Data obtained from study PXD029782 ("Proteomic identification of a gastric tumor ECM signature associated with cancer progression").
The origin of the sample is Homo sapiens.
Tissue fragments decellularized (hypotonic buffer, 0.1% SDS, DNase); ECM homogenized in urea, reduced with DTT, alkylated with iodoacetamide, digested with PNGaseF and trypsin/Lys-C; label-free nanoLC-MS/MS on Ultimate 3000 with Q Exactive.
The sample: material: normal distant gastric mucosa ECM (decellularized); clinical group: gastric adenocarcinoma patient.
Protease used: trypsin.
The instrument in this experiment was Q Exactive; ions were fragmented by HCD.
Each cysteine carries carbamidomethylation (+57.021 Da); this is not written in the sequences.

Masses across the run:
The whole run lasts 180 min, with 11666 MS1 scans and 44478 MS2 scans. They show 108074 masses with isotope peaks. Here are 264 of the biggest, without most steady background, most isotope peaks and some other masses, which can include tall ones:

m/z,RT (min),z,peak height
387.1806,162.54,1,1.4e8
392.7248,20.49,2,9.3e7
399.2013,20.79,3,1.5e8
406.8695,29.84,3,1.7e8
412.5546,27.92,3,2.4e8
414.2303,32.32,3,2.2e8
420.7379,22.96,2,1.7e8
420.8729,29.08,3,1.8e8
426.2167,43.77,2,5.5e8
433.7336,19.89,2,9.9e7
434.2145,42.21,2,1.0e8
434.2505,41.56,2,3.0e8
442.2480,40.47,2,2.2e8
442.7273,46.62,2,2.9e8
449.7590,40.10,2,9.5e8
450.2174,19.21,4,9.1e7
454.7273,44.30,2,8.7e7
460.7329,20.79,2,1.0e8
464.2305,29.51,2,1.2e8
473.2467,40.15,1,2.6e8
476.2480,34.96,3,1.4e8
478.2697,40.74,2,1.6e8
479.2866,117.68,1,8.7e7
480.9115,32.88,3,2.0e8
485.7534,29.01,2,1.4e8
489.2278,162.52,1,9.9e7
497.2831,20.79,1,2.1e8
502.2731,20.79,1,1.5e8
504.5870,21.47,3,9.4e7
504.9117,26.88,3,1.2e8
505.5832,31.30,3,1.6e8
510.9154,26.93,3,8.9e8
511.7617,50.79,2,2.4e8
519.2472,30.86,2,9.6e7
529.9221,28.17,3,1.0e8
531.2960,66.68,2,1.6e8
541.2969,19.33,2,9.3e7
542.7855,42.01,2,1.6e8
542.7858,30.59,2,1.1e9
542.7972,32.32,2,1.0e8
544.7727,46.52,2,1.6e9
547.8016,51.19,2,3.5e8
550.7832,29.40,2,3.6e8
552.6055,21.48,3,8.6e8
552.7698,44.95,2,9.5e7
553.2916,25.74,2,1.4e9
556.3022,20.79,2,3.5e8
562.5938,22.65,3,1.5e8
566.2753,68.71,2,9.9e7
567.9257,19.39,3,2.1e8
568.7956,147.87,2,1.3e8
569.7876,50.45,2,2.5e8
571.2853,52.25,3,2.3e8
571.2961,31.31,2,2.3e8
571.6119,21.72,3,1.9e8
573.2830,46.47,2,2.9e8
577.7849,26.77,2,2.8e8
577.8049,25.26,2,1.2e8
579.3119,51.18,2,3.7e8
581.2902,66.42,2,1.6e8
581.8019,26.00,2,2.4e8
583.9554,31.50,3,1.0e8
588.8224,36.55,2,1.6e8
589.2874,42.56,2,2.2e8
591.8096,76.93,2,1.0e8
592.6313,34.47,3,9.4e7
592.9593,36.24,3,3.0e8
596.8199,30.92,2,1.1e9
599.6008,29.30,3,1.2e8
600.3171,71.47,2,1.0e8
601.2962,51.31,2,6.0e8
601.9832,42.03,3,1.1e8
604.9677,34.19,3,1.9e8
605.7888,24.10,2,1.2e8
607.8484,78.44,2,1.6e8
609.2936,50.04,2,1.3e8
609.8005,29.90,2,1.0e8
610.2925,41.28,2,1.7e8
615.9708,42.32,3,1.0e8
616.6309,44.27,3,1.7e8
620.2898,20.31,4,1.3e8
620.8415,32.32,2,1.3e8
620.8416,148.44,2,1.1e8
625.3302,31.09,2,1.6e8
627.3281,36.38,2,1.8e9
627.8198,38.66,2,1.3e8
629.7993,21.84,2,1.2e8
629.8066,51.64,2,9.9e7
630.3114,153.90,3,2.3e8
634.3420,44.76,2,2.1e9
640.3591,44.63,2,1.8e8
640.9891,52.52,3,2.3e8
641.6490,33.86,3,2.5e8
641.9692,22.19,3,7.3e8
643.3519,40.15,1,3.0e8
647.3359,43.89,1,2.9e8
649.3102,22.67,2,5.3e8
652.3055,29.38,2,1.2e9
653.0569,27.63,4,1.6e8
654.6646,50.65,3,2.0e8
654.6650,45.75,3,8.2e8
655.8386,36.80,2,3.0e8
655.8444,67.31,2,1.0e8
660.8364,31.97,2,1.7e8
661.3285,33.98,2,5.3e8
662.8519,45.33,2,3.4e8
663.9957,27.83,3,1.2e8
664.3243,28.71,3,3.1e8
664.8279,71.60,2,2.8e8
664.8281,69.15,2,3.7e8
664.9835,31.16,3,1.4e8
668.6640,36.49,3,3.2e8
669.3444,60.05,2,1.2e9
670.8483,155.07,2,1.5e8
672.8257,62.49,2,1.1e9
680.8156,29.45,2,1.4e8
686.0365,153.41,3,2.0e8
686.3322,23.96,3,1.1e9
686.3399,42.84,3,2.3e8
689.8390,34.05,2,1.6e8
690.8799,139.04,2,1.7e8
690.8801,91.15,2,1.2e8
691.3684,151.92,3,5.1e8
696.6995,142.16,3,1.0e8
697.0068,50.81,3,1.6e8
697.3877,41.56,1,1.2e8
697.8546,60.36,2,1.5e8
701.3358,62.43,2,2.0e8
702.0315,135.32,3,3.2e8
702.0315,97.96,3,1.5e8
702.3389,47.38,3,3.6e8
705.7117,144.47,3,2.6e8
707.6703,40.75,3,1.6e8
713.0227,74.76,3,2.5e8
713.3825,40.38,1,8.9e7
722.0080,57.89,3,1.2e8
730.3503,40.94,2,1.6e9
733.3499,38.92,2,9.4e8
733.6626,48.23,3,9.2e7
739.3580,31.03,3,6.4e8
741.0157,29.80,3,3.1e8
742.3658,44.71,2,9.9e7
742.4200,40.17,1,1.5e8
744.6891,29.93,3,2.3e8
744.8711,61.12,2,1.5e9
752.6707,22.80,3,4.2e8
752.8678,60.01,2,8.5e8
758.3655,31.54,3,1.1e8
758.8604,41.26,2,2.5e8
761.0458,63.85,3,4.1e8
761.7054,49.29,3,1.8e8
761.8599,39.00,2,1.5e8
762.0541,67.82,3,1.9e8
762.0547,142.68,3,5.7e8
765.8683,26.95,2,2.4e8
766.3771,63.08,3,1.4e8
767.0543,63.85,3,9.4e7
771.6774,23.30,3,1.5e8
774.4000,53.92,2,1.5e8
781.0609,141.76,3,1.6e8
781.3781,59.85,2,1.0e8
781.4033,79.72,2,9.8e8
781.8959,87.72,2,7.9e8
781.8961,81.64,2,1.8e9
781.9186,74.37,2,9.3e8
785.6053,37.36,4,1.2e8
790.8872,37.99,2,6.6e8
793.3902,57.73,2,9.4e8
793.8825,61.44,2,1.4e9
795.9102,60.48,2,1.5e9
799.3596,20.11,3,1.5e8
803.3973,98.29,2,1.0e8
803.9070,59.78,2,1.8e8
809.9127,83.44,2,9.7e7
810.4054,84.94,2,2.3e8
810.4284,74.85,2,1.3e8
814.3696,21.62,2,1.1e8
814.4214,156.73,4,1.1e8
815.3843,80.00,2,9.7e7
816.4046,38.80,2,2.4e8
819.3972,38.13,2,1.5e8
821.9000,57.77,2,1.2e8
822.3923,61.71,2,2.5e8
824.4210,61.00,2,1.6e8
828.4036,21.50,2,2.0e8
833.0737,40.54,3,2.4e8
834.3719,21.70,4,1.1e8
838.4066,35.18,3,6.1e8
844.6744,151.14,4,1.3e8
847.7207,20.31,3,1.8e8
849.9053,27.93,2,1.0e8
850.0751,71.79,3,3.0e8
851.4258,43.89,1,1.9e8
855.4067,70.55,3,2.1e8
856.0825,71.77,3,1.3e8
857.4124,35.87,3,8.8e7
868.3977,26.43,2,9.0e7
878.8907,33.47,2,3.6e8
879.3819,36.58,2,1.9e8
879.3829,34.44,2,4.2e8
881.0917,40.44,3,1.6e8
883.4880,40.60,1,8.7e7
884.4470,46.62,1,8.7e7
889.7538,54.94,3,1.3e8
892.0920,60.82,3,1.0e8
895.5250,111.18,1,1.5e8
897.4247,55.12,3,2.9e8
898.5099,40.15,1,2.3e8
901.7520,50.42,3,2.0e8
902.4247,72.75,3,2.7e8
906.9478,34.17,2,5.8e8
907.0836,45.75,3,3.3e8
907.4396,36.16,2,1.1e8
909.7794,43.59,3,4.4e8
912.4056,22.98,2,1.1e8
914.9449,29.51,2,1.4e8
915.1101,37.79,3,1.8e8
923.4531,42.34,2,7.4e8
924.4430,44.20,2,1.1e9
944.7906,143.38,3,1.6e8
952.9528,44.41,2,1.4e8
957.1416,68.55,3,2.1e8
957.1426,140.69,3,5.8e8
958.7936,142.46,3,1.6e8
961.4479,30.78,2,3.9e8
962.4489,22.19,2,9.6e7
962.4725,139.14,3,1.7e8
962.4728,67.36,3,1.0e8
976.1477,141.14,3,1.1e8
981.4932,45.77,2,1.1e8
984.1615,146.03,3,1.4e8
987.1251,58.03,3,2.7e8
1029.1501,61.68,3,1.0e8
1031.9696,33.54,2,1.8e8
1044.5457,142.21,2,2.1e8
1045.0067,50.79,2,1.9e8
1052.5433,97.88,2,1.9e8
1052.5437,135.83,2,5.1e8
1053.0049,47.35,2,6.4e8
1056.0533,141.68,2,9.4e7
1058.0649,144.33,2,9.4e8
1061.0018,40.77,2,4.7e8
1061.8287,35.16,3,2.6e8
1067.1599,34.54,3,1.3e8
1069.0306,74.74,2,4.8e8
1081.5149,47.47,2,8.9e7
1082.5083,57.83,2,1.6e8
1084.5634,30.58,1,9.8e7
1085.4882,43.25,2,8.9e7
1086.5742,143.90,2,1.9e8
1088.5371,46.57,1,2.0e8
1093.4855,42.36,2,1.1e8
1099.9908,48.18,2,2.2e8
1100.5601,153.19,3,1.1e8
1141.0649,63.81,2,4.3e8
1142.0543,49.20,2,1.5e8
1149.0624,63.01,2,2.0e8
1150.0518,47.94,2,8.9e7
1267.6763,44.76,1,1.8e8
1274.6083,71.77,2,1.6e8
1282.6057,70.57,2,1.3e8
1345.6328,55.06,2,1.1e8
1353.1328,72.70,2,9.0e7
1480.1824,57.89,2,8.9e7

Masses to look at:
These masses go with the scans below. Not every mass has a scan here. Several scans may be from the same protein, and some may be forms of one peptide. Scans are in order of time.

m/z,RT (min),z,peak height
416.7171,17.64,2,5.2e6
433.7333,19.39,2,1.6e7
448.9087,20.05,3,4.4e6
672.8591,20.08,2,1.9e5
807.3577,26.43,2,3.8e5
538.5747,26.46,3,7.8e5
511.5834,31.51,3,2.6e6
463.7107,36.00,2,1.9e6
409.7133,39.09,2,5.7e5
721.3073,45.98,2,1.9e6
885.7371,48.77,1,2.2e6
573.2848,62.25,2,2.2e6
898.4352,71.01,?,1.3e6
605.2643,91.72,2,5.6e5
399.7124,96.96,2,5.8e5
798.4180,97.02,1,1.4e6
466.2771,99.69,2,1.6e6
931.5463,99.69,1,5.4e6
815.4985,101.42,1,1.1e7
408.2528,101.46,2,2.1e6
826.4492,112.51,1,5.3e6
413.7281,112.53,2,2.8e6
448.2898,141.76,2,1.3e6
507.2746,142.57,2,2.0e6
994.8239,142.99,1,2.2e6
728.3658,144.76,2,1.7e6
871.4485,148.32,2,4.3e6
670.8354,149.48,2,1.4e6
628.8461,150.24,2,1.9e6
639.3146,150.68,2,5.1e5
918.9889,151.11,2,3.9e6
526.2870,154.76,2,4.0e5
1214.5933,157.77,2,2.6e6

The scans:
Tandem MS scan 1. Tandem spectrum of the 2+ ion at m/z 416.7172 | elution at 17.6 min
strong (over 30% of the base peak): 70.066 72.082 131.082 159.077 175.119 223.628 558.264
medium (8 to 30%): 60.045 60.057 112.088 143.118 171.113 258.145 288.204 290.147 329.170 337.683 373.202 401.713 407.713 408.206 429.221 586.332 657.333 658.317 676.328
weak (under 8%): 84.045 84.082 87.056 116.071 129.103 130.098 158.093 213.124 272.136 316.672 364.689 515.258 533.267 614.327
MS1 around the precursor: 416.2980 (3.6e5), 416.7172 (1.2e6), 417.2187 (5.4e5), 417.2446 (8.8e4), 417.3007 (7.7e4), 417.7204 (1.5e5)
Interpreted peaks: 175.119 [y1 +R], 290.147 [y2 +D], 676.328 [y6], 658.317 [b6], 158.093 [y1-NH3], 272.136 [y2-H2O], 407.713 [parent-H2O++], 408.206 [parent-NH3++], 60.045 [S immonium], 84.045 [E-H2O immonium], 112.088 [R-NH3 immonium]
Candidate: RLESGDR (0.85) or other (0.15)
Protein: Myomesin-3 (MYOM3, Q5VTT5)

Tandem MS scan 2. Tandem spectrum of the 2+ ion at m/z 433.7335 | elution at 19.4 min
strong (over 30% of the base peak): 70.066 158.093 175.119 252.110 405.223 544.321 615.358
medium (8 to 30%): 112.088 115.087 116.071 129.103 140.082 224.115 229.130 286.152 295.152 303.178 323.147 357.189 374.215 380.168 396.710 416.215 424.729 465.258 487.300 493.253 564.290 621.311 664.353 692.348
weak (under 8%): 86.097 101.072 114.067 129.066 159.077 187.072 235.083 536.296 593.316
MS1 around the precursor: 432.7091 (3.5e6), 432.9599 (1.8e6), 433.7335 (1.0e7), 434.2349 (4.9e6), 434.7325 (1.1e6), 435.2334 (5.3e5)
Interpreted peaks: 175.119 [y1 +R], 374.215 [y3 +QA], 487.300 [y4 +L], 544.321 [y5 +G], 405.223 [y7++ +HQ], 323.147 [b3 +GHQ], 380.168 [b4 +G], 493.253 [b5 +L], 621.311 [b6 +Q], 692.348 [b7 +A], 158.093 [y1-NH3], 229.130 [y2-NH3], 357.189 [y3-NH3], 396.710 [y7-NH3++], 295.152 [a3], 465.258 [a5], 593.316 [a6], 664.353 [a7], 424.729 [parent-H2O++], 86.097 [L/I immonium], 101.072 [Q immonium], 112.088 [R-NH3 immonium]
Candidate: GHQGLQAR (0.98)
Protein: THAP domain-containing protein 3 (THAP3, Q8WTV1)

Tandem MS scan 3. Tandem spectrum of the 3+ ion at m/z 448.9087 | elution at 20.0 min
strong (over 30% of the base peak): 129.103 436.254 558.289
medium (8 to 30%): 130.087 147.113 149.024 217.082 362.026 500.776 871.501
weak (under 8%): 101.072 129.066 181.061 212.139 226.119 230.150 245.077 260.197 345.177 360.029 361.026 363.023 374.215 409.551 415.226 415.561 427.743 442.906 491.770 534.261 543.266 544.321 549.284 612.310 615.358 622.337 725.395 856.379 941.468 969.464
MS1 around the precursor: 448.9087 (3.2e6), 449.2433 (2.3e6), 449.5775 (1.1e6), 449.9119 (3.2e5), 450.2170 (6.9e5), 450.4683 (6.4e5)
Interpreted peaks: 147.113 [y1 +K], 260.197 [y2 +L], 871.501 [y7], 436.254 [y7++], 500.776 [y8++ +E], 558.289 [y9++ +D], 622.337 [y10++ +K], 415.226 [y10+++], 230.150 [b2 +TK], 345.177 [b3 +D], 543.266 [b9++], 129.103 [y1-H2O], 130.087 [y1-NH3], 427.743 [y7-NH3++], 491.770 [y8-H2O++], 549.284 [y9-H2O++], 212.139 [b2-H2O], 534.261 [b9-H2O++], 442.906 [parent-H2O+++], 217.082 [internal-DE-CO], 226.119 [internal-PQ], 245.077 [internal-DE], 612.310 [internal-PQRET], 725.395 [internal-PQRETL], 101.072 [Q immonium], 415.561 [y10+++ 13C]
Candidate: TKDEPQRETLK (0.99)
Protein: CD9 antigen (CD9, P21926)

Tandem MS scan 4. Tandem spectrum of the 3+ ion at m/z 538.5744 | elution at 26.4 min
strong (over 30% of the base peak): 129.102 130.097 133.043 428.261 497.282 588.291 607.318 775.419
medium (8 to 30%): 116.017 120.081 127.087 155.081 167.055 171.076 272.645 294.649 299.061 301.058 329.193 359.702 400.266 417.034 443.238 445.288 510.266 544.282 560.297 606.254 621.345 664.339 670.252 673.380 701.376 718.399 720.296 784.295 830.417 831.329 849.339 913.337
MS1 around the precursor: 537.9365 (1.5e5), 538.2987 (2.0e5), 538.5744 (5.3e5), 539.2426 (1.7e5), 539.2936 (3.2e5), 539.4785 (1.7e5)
Interpreted peaks: 670.252 [y5], 784.295 [y6 +N], 913.337 [y7 +E], 329.193 [b3 +RTA], 428.261 [b4 +V], 588.291 [b5 +C], 294.649 [b5++], 701.376 [b6 +I], 830.417 [b7 +E], 129.102 [y1-H2O], 606.254 [y5-CH4SO], 849.339 [y7-CH4SO], 720.296 [y12-H2O++], 400.266 [a4], 560.297 [a5], 673.380 [a6], 133.043 [C(cam) immonium]
Candidate: RTAVCIENSCM(+15.99)EK (0.99)
Protein: Periostin (POSTN, Q15063)

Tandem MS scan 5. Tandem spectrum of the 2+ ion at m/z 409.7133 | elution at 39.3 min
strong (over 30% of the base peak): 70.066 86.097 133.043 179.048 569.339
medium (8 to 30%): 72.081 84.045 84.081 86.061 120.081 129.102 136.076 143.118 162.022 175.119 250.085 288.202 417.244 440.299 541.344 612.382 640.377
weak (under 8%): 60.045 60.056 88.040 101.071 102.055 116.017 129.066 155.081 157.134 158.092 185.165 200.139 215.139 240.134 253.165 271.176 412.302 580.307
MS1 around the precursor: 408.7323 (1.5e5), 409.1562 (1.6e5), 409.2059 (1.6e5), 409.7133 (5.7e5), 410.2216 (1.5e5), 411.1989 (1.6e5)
Interpreted peaks: 179.048 [y1 +C], 250.085 [y2 +A], 440.299 [b4], 569.339 [b5 +E], 640.377 [b6 +A], 253.165 [b2-NH3], 412.302 [a4], 541.344 [a5], 612.382 [a6], 84.045 [E-H2O immonium], 86.097 [L/I immonium], 102.055 [E immonium], 133.043 [C(cam) immonium]
Candidate: LRGLEAC (0.85) or other (0.15)
Protein: Interleukin-17 receptor E-like protein (IL17REL, Q6ZVW7)

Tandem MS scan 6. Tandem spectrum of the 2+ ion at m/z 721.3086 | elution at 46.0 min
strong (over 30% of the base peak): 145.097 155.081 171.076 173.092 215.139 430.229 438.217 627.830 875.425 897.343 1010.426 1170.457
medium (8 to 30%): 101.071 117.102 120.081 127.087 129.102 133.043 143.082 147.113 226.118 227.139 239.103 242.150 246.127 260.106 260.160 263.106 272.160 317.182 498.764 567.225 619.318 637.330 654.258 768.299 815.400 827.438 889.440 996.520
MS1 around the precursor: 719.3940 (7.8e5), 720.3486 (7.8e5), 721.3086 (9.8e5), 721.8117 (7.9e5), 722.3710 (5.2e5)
Interpreted peaks: 147.113 [y1 +K], 567.225 [y4 +CME], 654.258 [y5 +S], 768.299 [y6 +N], 897.343 [y7 +E], 1010.426 [y8 +I], 1170.457 [y9 +C], 173.092 [b2 +TA], 272.160 [b3 +V], 129.102 [y1-H2O], 155.081 [b2-H2O], 145.097 [a2], 133.043 [C(cam) immonium]
Candidate: TAVCIENSCMEK (0.99)
Protein: Periostin (POSTN, Q15063)

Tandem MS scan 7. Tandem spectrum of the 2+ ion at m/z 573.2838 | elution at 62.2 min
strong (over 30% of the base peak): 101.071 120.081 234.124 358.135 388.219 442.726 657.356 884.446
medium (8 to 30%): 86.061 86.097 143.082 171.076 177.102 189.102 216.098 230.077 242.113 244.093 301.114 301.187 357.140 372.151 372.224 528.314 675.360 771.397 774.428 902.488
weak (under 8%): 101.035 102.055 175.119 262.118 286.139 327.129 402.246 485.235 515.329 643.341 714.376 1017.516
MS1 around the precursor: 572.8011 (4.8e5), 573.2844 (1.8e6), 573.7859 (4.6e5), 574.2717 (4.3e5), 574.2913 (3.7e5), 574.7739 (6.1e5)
Interpreted peaks: 774.428 [y6], 902.488 [y7 +Q], 1017.516 [y8 +D], 244.093 [b2 +QD], 372.151 [b3 +Q], 485.235 [b4 +L], 884.446 [y7-H2O], 442.726 [y7-H2O++], 101.071 [a1], 216.098 [a2], 86.097 [L/I immonium], 102.055 [E immonium], 120.081 [F immonium]
Candidate: QDQLFTEHK (0.90)
Protein: GATOR2 complex protein WDR24 (WDR24, Q96S15)

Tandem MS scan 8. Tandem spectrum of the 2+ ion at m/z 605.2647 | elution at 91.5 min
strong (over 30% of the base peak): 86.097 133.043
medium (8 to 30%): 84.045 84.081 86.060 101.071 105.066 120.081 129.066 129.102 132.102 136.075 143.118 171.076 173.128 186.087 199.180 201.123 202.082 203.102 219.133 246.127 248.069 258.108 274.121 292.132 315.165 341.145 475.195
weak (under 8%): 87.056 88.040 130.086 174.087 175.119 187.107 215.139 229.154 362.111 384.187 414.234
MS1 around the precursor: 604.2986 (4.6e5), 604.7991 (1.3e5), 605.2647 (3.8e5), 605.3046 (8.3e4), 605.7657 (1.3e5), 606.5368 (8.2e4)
Interpreted peaks: 132.102 [y1 +I], 292.132 [y2 +C], 202.082 [b2 +NS], 315.165 [b3 +L], 475.195 [b4 +C], 274.121 [y2-H2O], 87.056 [a1], 174.087 [a2], 362.111 [internal-NSC], 84.045 [E-H2O immonium], 86.097 [L/I immonium], 133.043 [C(cam) immonium]
Candidate: NSLCIENSCI (0.99)
Protein: Transforming growth factor-beta-induced protein ig-h3 (TGFBI, Q15582)

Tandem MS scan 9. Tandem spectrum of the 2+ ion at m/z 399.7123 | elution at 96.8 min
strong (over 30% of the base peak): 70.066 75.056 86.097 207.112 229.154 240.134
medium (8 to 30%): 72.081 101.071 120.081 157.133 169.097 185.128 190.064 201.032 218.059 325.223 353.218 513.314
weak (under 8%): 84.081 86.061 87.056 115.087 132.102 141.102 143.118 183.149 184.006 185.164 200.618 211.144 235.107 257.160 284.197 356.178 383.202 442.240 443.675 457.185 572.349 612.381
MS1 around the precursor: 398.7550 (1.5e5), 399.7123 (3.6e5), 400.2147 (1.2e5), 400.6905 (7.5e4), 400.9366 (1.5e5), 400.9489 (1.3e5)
Interpreted peaks: 132.102 [y1 +L], 229.154 [y2 +P], 218.059 [b2 +GC], 457.185 [b5 +PAA], 211.144 [y2-H2O], 190.064 [a2], 141.102 [internal-PA-CO], 157.133 [internal-AL-CO], 169.097 [internal-PA], 185.128 [internal-AL], 240.134 [internal-PAA], 353.218 [internal-PAAL], 70.066 [P immonium], 86.097 [L/I immonium]
Candidate: GCPAALPL (0.98)
Protein: Transforming growth factor-beta-induced protein ig-h3 (TGFBI, Q15582)

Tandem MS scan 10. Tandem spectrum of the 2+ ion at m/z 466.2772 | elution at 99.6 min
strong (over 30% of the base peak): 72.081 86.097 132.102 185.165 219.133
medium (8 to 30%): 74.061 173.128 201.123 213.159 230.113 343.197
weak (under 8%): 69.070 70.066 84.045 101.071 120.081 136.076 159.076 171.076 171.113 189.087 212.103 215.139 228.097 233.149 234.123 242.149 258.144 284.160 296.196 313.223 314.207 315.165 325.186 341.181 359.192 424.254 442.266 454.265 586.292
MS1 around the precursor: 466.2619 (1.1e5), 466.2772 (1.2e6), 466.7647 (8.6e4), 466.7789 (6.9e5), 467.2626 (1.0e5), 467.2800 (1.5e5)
Interpreted peaks: 132.102 [y1 +I], 219.133 [y2 +S], 213.159 [b2 +VL], 314.207 [b3 +T], 442.266 [b4 +Q], 201.123 [y2-H2O], 359.192 [y4-H2O], 296.196 [b3-H2O], 424.254 [b4-H2O], 185.165 [a2], 159.076 [internal-GT], 171.076 [internal-TS-H2O], 171.113 [internal-IG], 189.087 [internal-TS], 212.103 [internal-TQ-H2O], 215.139 [internal-LT], 230.113 [internal-TQ], 242.149 [internal-QI], 325.186 [internal-LTQ-H2O], 343.197 [internal-LTQ], 72.081 [V immonium], 74.061 [T immonium], 84.045 [Q-NH3 immonium], 86.097 [L/I immonium], 101.071 [Q immonium]
Candidate: VLTQIGTSI (0.99)
Protein: Periostin (POSTN, Q15063)

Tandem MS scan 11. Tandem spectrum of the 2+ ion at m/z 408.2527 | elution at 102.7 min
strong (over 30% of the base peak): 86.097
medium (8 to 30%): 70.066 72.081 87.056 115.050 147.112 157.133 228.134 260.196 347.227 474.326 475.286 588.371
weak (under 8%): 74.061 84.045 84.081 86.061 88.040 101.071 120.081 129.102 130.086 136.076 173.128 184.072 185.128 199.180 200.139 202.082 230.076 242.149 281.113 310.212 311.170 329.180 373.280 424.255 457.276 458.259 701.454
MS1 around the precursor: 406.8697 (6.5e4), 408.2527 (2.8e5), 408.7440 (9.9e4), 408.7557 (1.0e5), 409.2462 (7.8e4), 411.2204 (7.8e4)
Interpreted peaks: 147.112 [y1 +K], 260.196 [y2 +L], 373.280 [y3 +I], 474.326 [y4 +T], 588.371 [y5 +N], 701.454 [y6 +L], 115.050 [b2 +GG], 228.134 [b3 +L], 129.102 [y1-H2O], 130.086 [y1-NH3], 87.056 [a2], 200.139 [a3], 311.170 [internal-LNT-H2O], 329.180 [internal-LNT], 74.061 [T immonium], 84.081 [K-NH3 immonium], 86.097 [L/I immonium]
Candidate: GGLNTILK (0.99)
Protein: Rapamycin-insensitive companion of mTOR (RICTOR, Q6R327)

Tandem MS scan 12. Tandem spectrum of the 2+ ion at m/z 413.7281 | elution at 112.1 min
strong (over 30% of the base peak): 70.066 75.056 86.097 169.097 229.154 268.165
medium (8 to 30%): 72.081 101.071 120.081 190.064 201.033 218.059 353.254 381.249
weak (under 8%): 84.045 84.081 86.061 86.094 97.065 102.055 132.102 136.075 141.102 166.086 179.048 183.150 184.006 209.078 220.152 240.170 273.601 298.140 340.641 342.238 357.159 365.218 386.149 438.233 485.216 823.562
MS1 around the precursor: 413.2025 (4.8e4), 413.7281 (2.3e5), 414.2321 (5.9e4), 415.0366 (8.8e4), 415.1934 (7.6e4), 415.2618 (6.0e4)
Interpreted peaks: 132.102 [y1 +I], 229.154 [y2 +P], 342.238 [y3 +L], 218.059 [b2 +GC], 386.149 [b4 +PA], 485.216 [b5 +V], 190.064 [a2], 141.102 [internal-PA-CO], 169.097 [internal-PA], 268.165 [internal-PAV], 381.249 [internal-PAVL], 70.066 [P immonium], 72.081 [V immonium], 86.097 [L/I immonium]
Candidate: GCPAVLPI (0.98)
Protein: Periostin (POSTN, Q15063)

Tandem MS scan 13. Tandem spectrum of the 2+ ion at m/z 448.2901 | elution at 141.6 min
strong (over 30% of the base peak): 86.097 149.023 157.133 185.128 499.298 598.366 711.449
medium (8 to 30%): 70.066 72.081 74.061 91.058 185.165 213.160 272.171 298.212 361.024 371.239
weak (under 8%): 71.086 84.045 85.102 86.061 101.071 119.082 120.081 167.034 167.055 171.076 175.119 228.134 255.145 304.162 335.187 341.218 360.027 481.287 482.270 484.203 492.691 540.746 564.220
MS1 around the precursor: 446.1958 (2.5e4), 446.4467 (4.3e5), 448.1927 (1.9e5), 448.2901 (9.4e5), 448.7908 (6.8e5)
Interpreted peaks: 175.119 [y1 +R], 272.171 [y2 +P], 371.239 [y3 +V], 499.298 [y4 +Q], 598.366 [y5 +V], 711.449 [y6 +L], 185.128 [b2 +AI], 298.212 [b3 +L], 255.145 [y2-NH3], 481.287 [y4-H2O], 482.270 [y4-NH3], 157.133 [a2], 185.165 [internal-LV-CO], 213.160 [internal-LV], 228.134 [internal-VQ], 341.218 [internal-LVQ], 70.066 [P immonium], 72.081 [V immonium], 84.045 [Q-NH3 immonium], 86.097 [L/I immonium], 101.071 [Q immonium]
Candidate: AILVQVPR (0.99)
Protein: Interleukin-17 receptor E-like protein (IL17REL, Q6ZVW7)

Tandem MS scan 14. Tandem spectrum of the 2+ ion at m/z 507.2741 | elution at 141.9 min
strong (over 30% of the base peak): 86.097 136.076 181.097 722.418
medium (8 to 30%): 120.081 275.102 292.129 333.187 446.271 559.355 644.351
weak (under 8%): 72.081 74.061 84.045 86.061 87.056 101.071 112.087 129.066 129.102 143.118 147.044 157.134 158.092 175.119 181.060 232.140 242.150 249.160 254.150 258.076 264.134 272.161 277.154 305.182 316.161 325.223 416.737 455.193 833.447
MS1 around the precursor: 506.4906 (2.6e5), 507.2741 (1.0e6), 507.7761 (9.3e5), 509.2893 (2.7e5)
Interpreted peaks: 175.119 [y1 +R], 232.140 [y2 +G], 333.187 [y3 +T], 446.271 [y4 +L], 559.355 [y5 +L], 722.418 [y6 +Y], 292.129 [b2 +YQ], 455.193 [b3 +Y], 158.092 [y1-NH3], 316.161 [y3-NH3], 833.447 [y7-NH3], 416.737 [y7-H2O++], 275.102 [b2-NH3], 264.134 [a2], 249.160 [internal-YL-CO], 254.150 [internal-LTG-H2O], 272.161 [internal-LTG], 277.154 [internal-YL], 74.061 [T immonium], 84.045 [Q-NH3 immonium], 86.097 [L/I immonium], 101.071 [Q immonium], 112.087 [R-NH3 immonium], 136.076 [Y immonium]
Candidate: YQYLLTGR (0.99)
Protein: Metalloproteinase inhibitor 3 (TIMP3, P35625)

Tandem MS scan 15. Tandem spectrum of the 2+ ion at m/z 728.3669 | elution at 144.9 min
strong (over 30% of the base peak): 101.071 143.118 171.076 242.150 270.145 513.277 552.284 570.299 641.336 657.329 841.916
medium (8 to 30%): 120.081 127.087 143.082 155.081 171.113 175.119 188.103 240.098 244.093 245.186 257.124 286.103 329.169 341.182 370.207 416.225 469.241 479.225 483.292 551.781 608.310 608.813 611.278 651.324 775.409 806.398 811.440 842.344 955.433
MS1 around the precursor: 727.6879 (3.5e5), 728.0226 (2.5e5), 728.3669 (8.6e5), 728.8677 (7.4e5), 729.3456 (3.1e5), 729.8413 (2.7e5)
Interpreted peaks: 245.186 [y2 +IL], 244.093 [b2 +DQ], 611.278 [b6], 842.344 [b8 +CA], 955.433 [b9 +L], 483.292 [y4-H2O], 101.071 [Q immonium]
Candidate: DQGPNVCALQQIL (0.85) or other (0.15)
Protein: Periostin (POSTN, Q15063)

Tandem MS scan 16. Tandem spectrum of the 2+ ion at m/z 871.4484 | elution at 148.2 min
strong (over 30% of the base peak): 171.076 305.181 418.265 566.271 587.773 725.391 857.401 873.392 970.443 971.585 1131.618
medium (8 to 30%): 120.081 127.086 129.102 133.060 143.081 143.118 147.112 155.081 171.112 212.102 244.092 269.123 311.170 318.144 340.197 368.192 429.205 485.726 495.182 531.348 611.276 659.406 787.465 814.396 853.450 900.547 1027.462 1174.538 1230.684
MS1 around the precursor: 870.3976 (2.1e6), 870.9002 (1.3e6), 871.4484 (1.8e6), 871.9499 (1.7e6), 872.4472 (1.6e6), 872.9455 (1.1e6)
Compared with scan 15, the neutral mass is about 286.16 Da heavier. Shared peaks include that scan's b2 and b6. Shifted by that mass: that scan's y2 to 531.348 (y5 here).
Interpreted peaks: 147.112 [y1 +K], 305.181 [y3 +GT], 418.265 [y4 +L], 531.348 [y5 +I], 659.406 [y6 +Q], 787.465 [y7 +Q], 900.547 [y8 +L], 971.585 [y9 +A], 1131.618 [y10 +C], 1230.684 [y11 +V], 244.092 [b2 +DQ], 611.276 [b6], 129.102 [y1-H2O], 495.182 [b5-NH3], 269.123 [internal-GPN], 311.170 [internal-PNV], 368.192 [internal-GPNV]
Candidate: DQGPNVCALQQILGTK (0.99)
Protein: Periostin (POSTN, Q15063)

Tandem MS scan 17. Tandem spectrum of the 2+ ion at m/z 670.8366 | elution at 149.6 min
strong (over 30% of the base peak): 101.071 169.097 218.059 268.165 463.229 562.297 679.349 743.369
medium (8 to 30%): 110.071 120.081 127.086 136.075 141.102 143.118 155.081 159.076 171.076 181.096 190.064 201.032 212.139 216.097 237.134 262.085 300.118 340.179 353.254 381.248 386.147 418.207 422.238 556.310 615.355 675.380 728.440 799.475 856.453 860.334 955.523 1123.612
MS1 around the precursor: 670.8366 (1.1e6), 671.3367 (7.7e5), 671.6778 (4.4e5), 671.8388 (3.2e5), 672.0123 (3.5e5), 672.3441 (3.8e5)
Compared with scan 12, this peptide measures about 514.22 Da heavier. Shared peaks include scan 12's b2 and b4. Shifted by that mass: that scan's y2 to 743.369 (y6 here), y3 to 856.453 (y7 here).
Interpreted peaks: 418.207 [y3 +HVY], 743.369 [y6 +PID], 856.453 [y7 +L], 955.523 [y8 +V], 1123.612 [y10 +PA], 218.059 [b2 +GC], 386.147 [b4 +PA], 190.064 [a2], 268.165 [internal-PAV], 381.248 [internal-PAVL], 463.229 [internal-PIDH], 562.297 [internal-PIDHV], 110.071 [H immonium], 136.075 [Y immonium]
Candidate: GCPAVLPIDHVY (0.90)
Protein: Periostin (POSTN, Q15063)

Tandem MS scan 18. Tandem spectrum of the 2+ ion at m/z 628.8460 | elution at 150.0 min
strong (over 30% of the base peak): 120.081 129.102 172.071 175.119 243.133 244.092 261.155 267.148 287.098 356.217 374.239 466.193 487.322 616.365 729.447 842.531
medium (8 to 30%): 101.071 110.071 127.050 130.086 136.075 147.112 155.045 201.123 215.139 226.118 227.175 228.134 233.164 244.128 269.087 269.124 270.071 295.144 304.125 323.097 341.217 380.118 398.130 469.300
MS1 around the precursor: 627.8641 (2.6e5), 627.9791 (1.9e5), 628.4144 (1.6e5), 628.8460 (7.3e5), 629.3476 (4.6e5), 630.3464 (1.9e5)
Interpreted peaks: 147.112 [y1 +K], 261.155 [y2 +N], 374.239 [y3 +L], 487.322 [y4 +I], 616.365 [y5 +E], 729.447 [y6 +L], 842.531 [y7 +L], 172.071 [b2 +GN], 287.098 [b3 +D], 129.102 [y1-H2O], 130.086 [y1-NH3], 244.128 [y2-NH3], 155.045 [b2-NH3], 269.087 [b3-H2O], 270.071 [b3-NH3], 398.130 [b4-NH3], 215.139 [internal-LE-CO], 227.175 [internal-LL], 228.134 [internal-LN], 243.133 [internal-LE], 244.092 [internal-DQ], 341.217 [internal-ILN], 356.217 [internal-LLE], 469.300 [internal-LLEI], 101.071 [Q immonium]
Candidate: GNDQLLEILNK (0.99)
Protein: Periostin (POSTN, Q15063)

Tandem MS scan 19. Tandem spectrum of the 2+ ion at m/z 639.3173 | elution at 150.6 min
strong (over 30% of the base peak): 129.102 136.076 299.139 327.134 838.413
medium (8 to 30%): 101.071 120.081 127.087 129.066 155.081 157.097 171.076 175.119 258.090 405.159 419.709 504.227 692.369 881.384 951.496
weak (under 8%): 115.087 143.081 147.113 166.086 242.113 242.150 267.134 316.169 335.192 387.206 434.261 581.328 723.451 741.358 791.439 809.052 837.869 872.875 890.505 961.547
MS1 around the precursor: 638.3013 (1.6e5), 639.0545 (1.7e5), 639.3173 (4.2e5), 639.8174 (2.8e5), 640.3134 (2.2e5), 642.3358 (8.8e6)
Interpreted peaks: 147.113 [y1 +K], 335.192 [y3 +TS], 434.261 [y4 +V], 581.328 [y5 +F], 741.358 [y6 +C], 838.413 [y7 +P], 419.709 [y7++], 951.496 [y8 +L], 327.134 [b2 +YY], 129.102 [y1-H2O], 299.139 [a2], 258.090 [internal-PC], 405.159 [internal-PCF], 504.227 [internal-PCFV], 120.081 [F immonium], 136.076 [Y immonium]
Candidate: YYLPCFVTSK (0.99)
Protein: Metalloproteinase inhibitor 3 (TIMP3, P35625)

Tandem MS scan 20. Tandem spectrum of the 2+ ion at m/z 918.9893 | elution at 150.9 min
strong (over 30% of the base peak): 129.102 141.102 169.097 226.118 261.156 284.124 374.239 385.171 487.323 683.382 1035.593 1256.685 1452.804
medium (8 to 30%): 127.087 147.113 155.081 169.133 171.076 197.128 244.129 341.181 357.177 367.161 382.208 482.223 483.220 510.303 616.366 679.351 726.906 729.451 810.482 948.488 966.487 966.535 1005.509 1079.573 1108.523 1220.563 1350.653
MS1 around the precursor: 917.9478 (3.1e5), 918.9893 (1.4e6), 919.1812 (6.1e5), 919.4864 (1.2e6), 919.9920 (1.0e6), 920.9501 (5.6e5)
Compared with scan 18, this peptide measures about 580.29 Da heavier. Shared peaks include that scan's y1, y2, y3, y4, y5 and y6.
Interpreted peaks: 147.113 [y1 +K], 261.156 [y2 +N], 374.239 [y3 +L], 487.323 [y4 +I], 616.366 [y5 +E], 729.451 [y6 +L], 1256.685 [y11], 1452.804 [y13 +PV], 726.906 [y13++], 169.097 [b2 +PA], 284.124 [b3 +D], 385.171 [b4 +T], 482.223 [b5 +P], 1108.523 [b11], 1350.653 [b13 +LE], 129.102 [y1-H2O], 244.129 [y2-NH3], 367.161 [b4-H2O], 141.102 [a2], 357.177 [a4], 169.133 [internal-PV-CO], 197.128 [internal-PV], 483.220 [internal-PVGND]
Candidate: PADTPVGNDQLLEILNK (0.99)
Protein: Periostin (POSTN, Q15063)

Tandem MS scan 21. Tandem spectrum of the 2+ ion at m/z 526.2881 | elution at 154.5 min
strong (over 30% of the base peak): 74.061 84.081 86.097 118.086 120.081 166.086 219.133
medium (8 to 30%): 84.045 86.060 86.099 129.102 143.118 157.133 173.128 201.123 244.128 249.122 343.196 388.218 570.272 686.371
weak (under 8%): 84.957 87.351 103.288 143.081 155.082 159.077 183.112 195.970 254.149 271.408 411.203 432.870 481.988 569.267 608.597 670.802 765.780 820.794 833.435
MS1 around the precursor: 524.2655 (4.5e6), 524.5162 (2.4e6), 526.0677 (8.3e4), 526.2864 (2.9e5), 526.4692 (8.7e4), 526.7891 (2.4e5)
Interpreted peaks: 118.086 [y1 +V], 219.133 [y2 +T], 244.128 [b2 +KD], 343.196 [b3 +V], 686.371 [b6 +LET], 833.435 [b7 +F], 201.123 [y2-H2O], 249.122 [internal-TF], 74.061 [T immonium], 84.045 [E-H2O immonium], 84.081 [K-NH3 immonium], 86.097 [L/I immonium], 120.081 [F immonium]
Candidate: KDVLETFTV (0.99)
Protein: CD9 antigen (CD9, P21926)

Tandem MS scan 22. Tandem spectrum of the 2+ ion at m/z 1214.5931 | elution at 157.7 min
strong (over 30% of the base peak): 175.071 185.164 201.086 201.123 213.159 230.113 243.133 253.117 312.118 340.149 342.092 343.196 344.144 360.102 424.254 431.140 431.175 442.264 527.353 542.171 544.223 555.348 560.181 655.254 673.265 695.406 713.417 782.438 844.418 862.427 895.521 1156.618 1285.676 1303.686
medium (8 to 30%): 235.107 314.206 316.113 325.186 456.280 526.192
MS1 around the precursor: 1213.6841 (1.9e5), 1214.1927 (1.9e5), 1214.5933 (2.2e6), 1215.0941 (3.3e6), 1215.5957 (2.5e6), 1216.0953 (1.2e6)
Relative to scan 10, the neutral mass is about 1496.63 Da heavier. Recurring here: scan 10's b2, b3 and b4.
Interpreted peaks: 253.117 [y2 +SF], 340.149 [y3 +S], 213.159 [b2 +VL], 314.206 [b3 +T], 442.264 [b4 +Q], 555.348 [b5 +I], 713.417 [b7 +GT], 1156.618 [b11], 1303.686 [b12 +F], 235.107 [y2-H2O], 424.254 [b4-H2O], 695.406 [b7-H2O], 782.438 [b8-H2O], 895.521 [b9-H2O], 1285.676 [b12-H2O], 185.164 [a2], 527.353 [a5], 175.071 [internal-SS], 201.086 [internal-EA], 201.123 [internal-SI], 230.113 [internal-TQ], 243.133 [internal-IE], 316.113 [internal-AED], 325.186 [internal-LTQ-H2O], 342.092 [internal-EDD-H2O], 343.196 [internal-LTQ], 344.144 [internal-DDL], 360.102 [internal-EDD], 431.140 [internal-AEDD], 431.175 [internal-DDLS], 456.280 [internal-LTQI]
Candidate: VLTQIGTSIQDFIEAEDDLSSF (0.90)
Protein: Periostin (POSTN, Q15063)

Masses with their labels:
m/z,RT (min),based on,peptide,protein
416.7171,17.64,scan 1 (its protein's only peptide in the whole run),RLESGDR,MYOM3 (rests on one peptide)
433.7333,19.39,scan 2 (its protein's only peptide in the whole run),GHQGLQAR,THAP3 (rests on one peptide)
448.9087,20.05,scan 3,TKDEPQRETLK,CD9
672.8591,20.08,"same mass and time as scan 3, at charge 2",TKDEPQRETLK,CD9
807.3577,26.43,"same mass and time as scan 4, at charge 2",RTAVCIENSCM(+15.99)EK,POSTN
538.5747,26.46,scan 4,RTAVCIENSCM(+15.99)EK,POSTN
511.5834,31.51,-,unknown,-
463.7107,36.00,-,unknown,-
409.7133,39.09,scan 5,LRGLEAC,IL17REL
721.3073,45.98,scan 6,TAVCIENSCMEK,POSTN
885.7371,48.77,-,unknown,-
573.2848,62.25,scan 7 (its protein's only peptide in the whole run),QDQLFTEHK,WDR24 (rests on one peptide)
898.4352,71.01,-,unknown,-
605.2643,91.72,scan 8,NSLCIENSCI,TGFBI
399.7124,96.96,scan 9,GCPAALPL,TGFBI
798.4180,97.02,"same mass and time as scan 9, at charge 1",GCPAALPL,TGFBI
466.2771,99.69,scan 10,VLTQIGTSI,POSTN
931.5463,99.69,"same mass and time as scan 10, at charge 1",VLTQIGTSI,POSTN
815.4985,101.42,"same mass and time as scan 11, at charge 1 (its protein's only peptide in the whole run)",GGLNTILK,RICTOR (rests on one peptide)
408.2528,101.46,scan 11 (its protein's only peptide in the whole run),GGLNTILK,RICTOR (rests on one peptide)
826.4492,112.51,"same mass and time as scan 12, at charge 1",GCPAVLPI,POSTN
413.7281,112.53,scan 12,GCPAVLPI,POSTN
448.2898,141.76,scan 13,AILVQVPR,IL17REL
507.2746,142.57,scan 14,YQYLLTGR,TIMP3
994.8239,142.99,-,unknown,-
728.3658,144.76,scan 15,DQGPNVCALQQIL,POSTN
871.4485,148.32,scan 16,DQGPNVCALQQILGTK,POSTN
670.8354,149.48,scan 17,GCPAVLPIDHVY,POSTN
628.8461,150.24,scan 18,GNDQLLEILNK,POSTN
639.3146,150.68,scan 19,YYLPCFVTSK,TIMP3
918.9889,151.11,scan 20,PADTPVGNDQLLEILNK,POSTN
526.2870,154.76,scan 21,KDVLETFTV,CD9
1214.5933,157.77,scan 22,VLTQIGTSIQDFIEAEDDLSSF,POSTN

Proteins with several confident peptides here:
- Scans 3 and 21: 2 peptides of CD9 antigen (CD9, P21926). These scans cover residues 134-144 and 170-178 of its 228 residues.
- Scans 4, 6, 10, 12, 15, 16, 17, 18, 20 and 22: 10 peptides of Periostin (POSTN, Q15063). These scans cover residues 38-53, 91-102, 229-250, 463-475 and 630-646 of its 836 residues.
- Scans 5 and 13: 2 peptides of Interleukin-17 receptor E-like protein (IL17REL, Q6ZVW7). These scans cover residues 96-102 and 197-204 of its 507 residues.
- Scans 8 and 9: 2 peptides of Transforming growth factor-beta-induced protein ig-h3 (TGFBI, Q15582). These scans cover residues 96-103 and 470-479 of its 683 residues.
- Scans 14 and 19: 2 peptides of Metalloproteinase inhibitor 3 (TIMP3, P35625). These scans cover residues 100-107 and 151-160 of its 211 residues.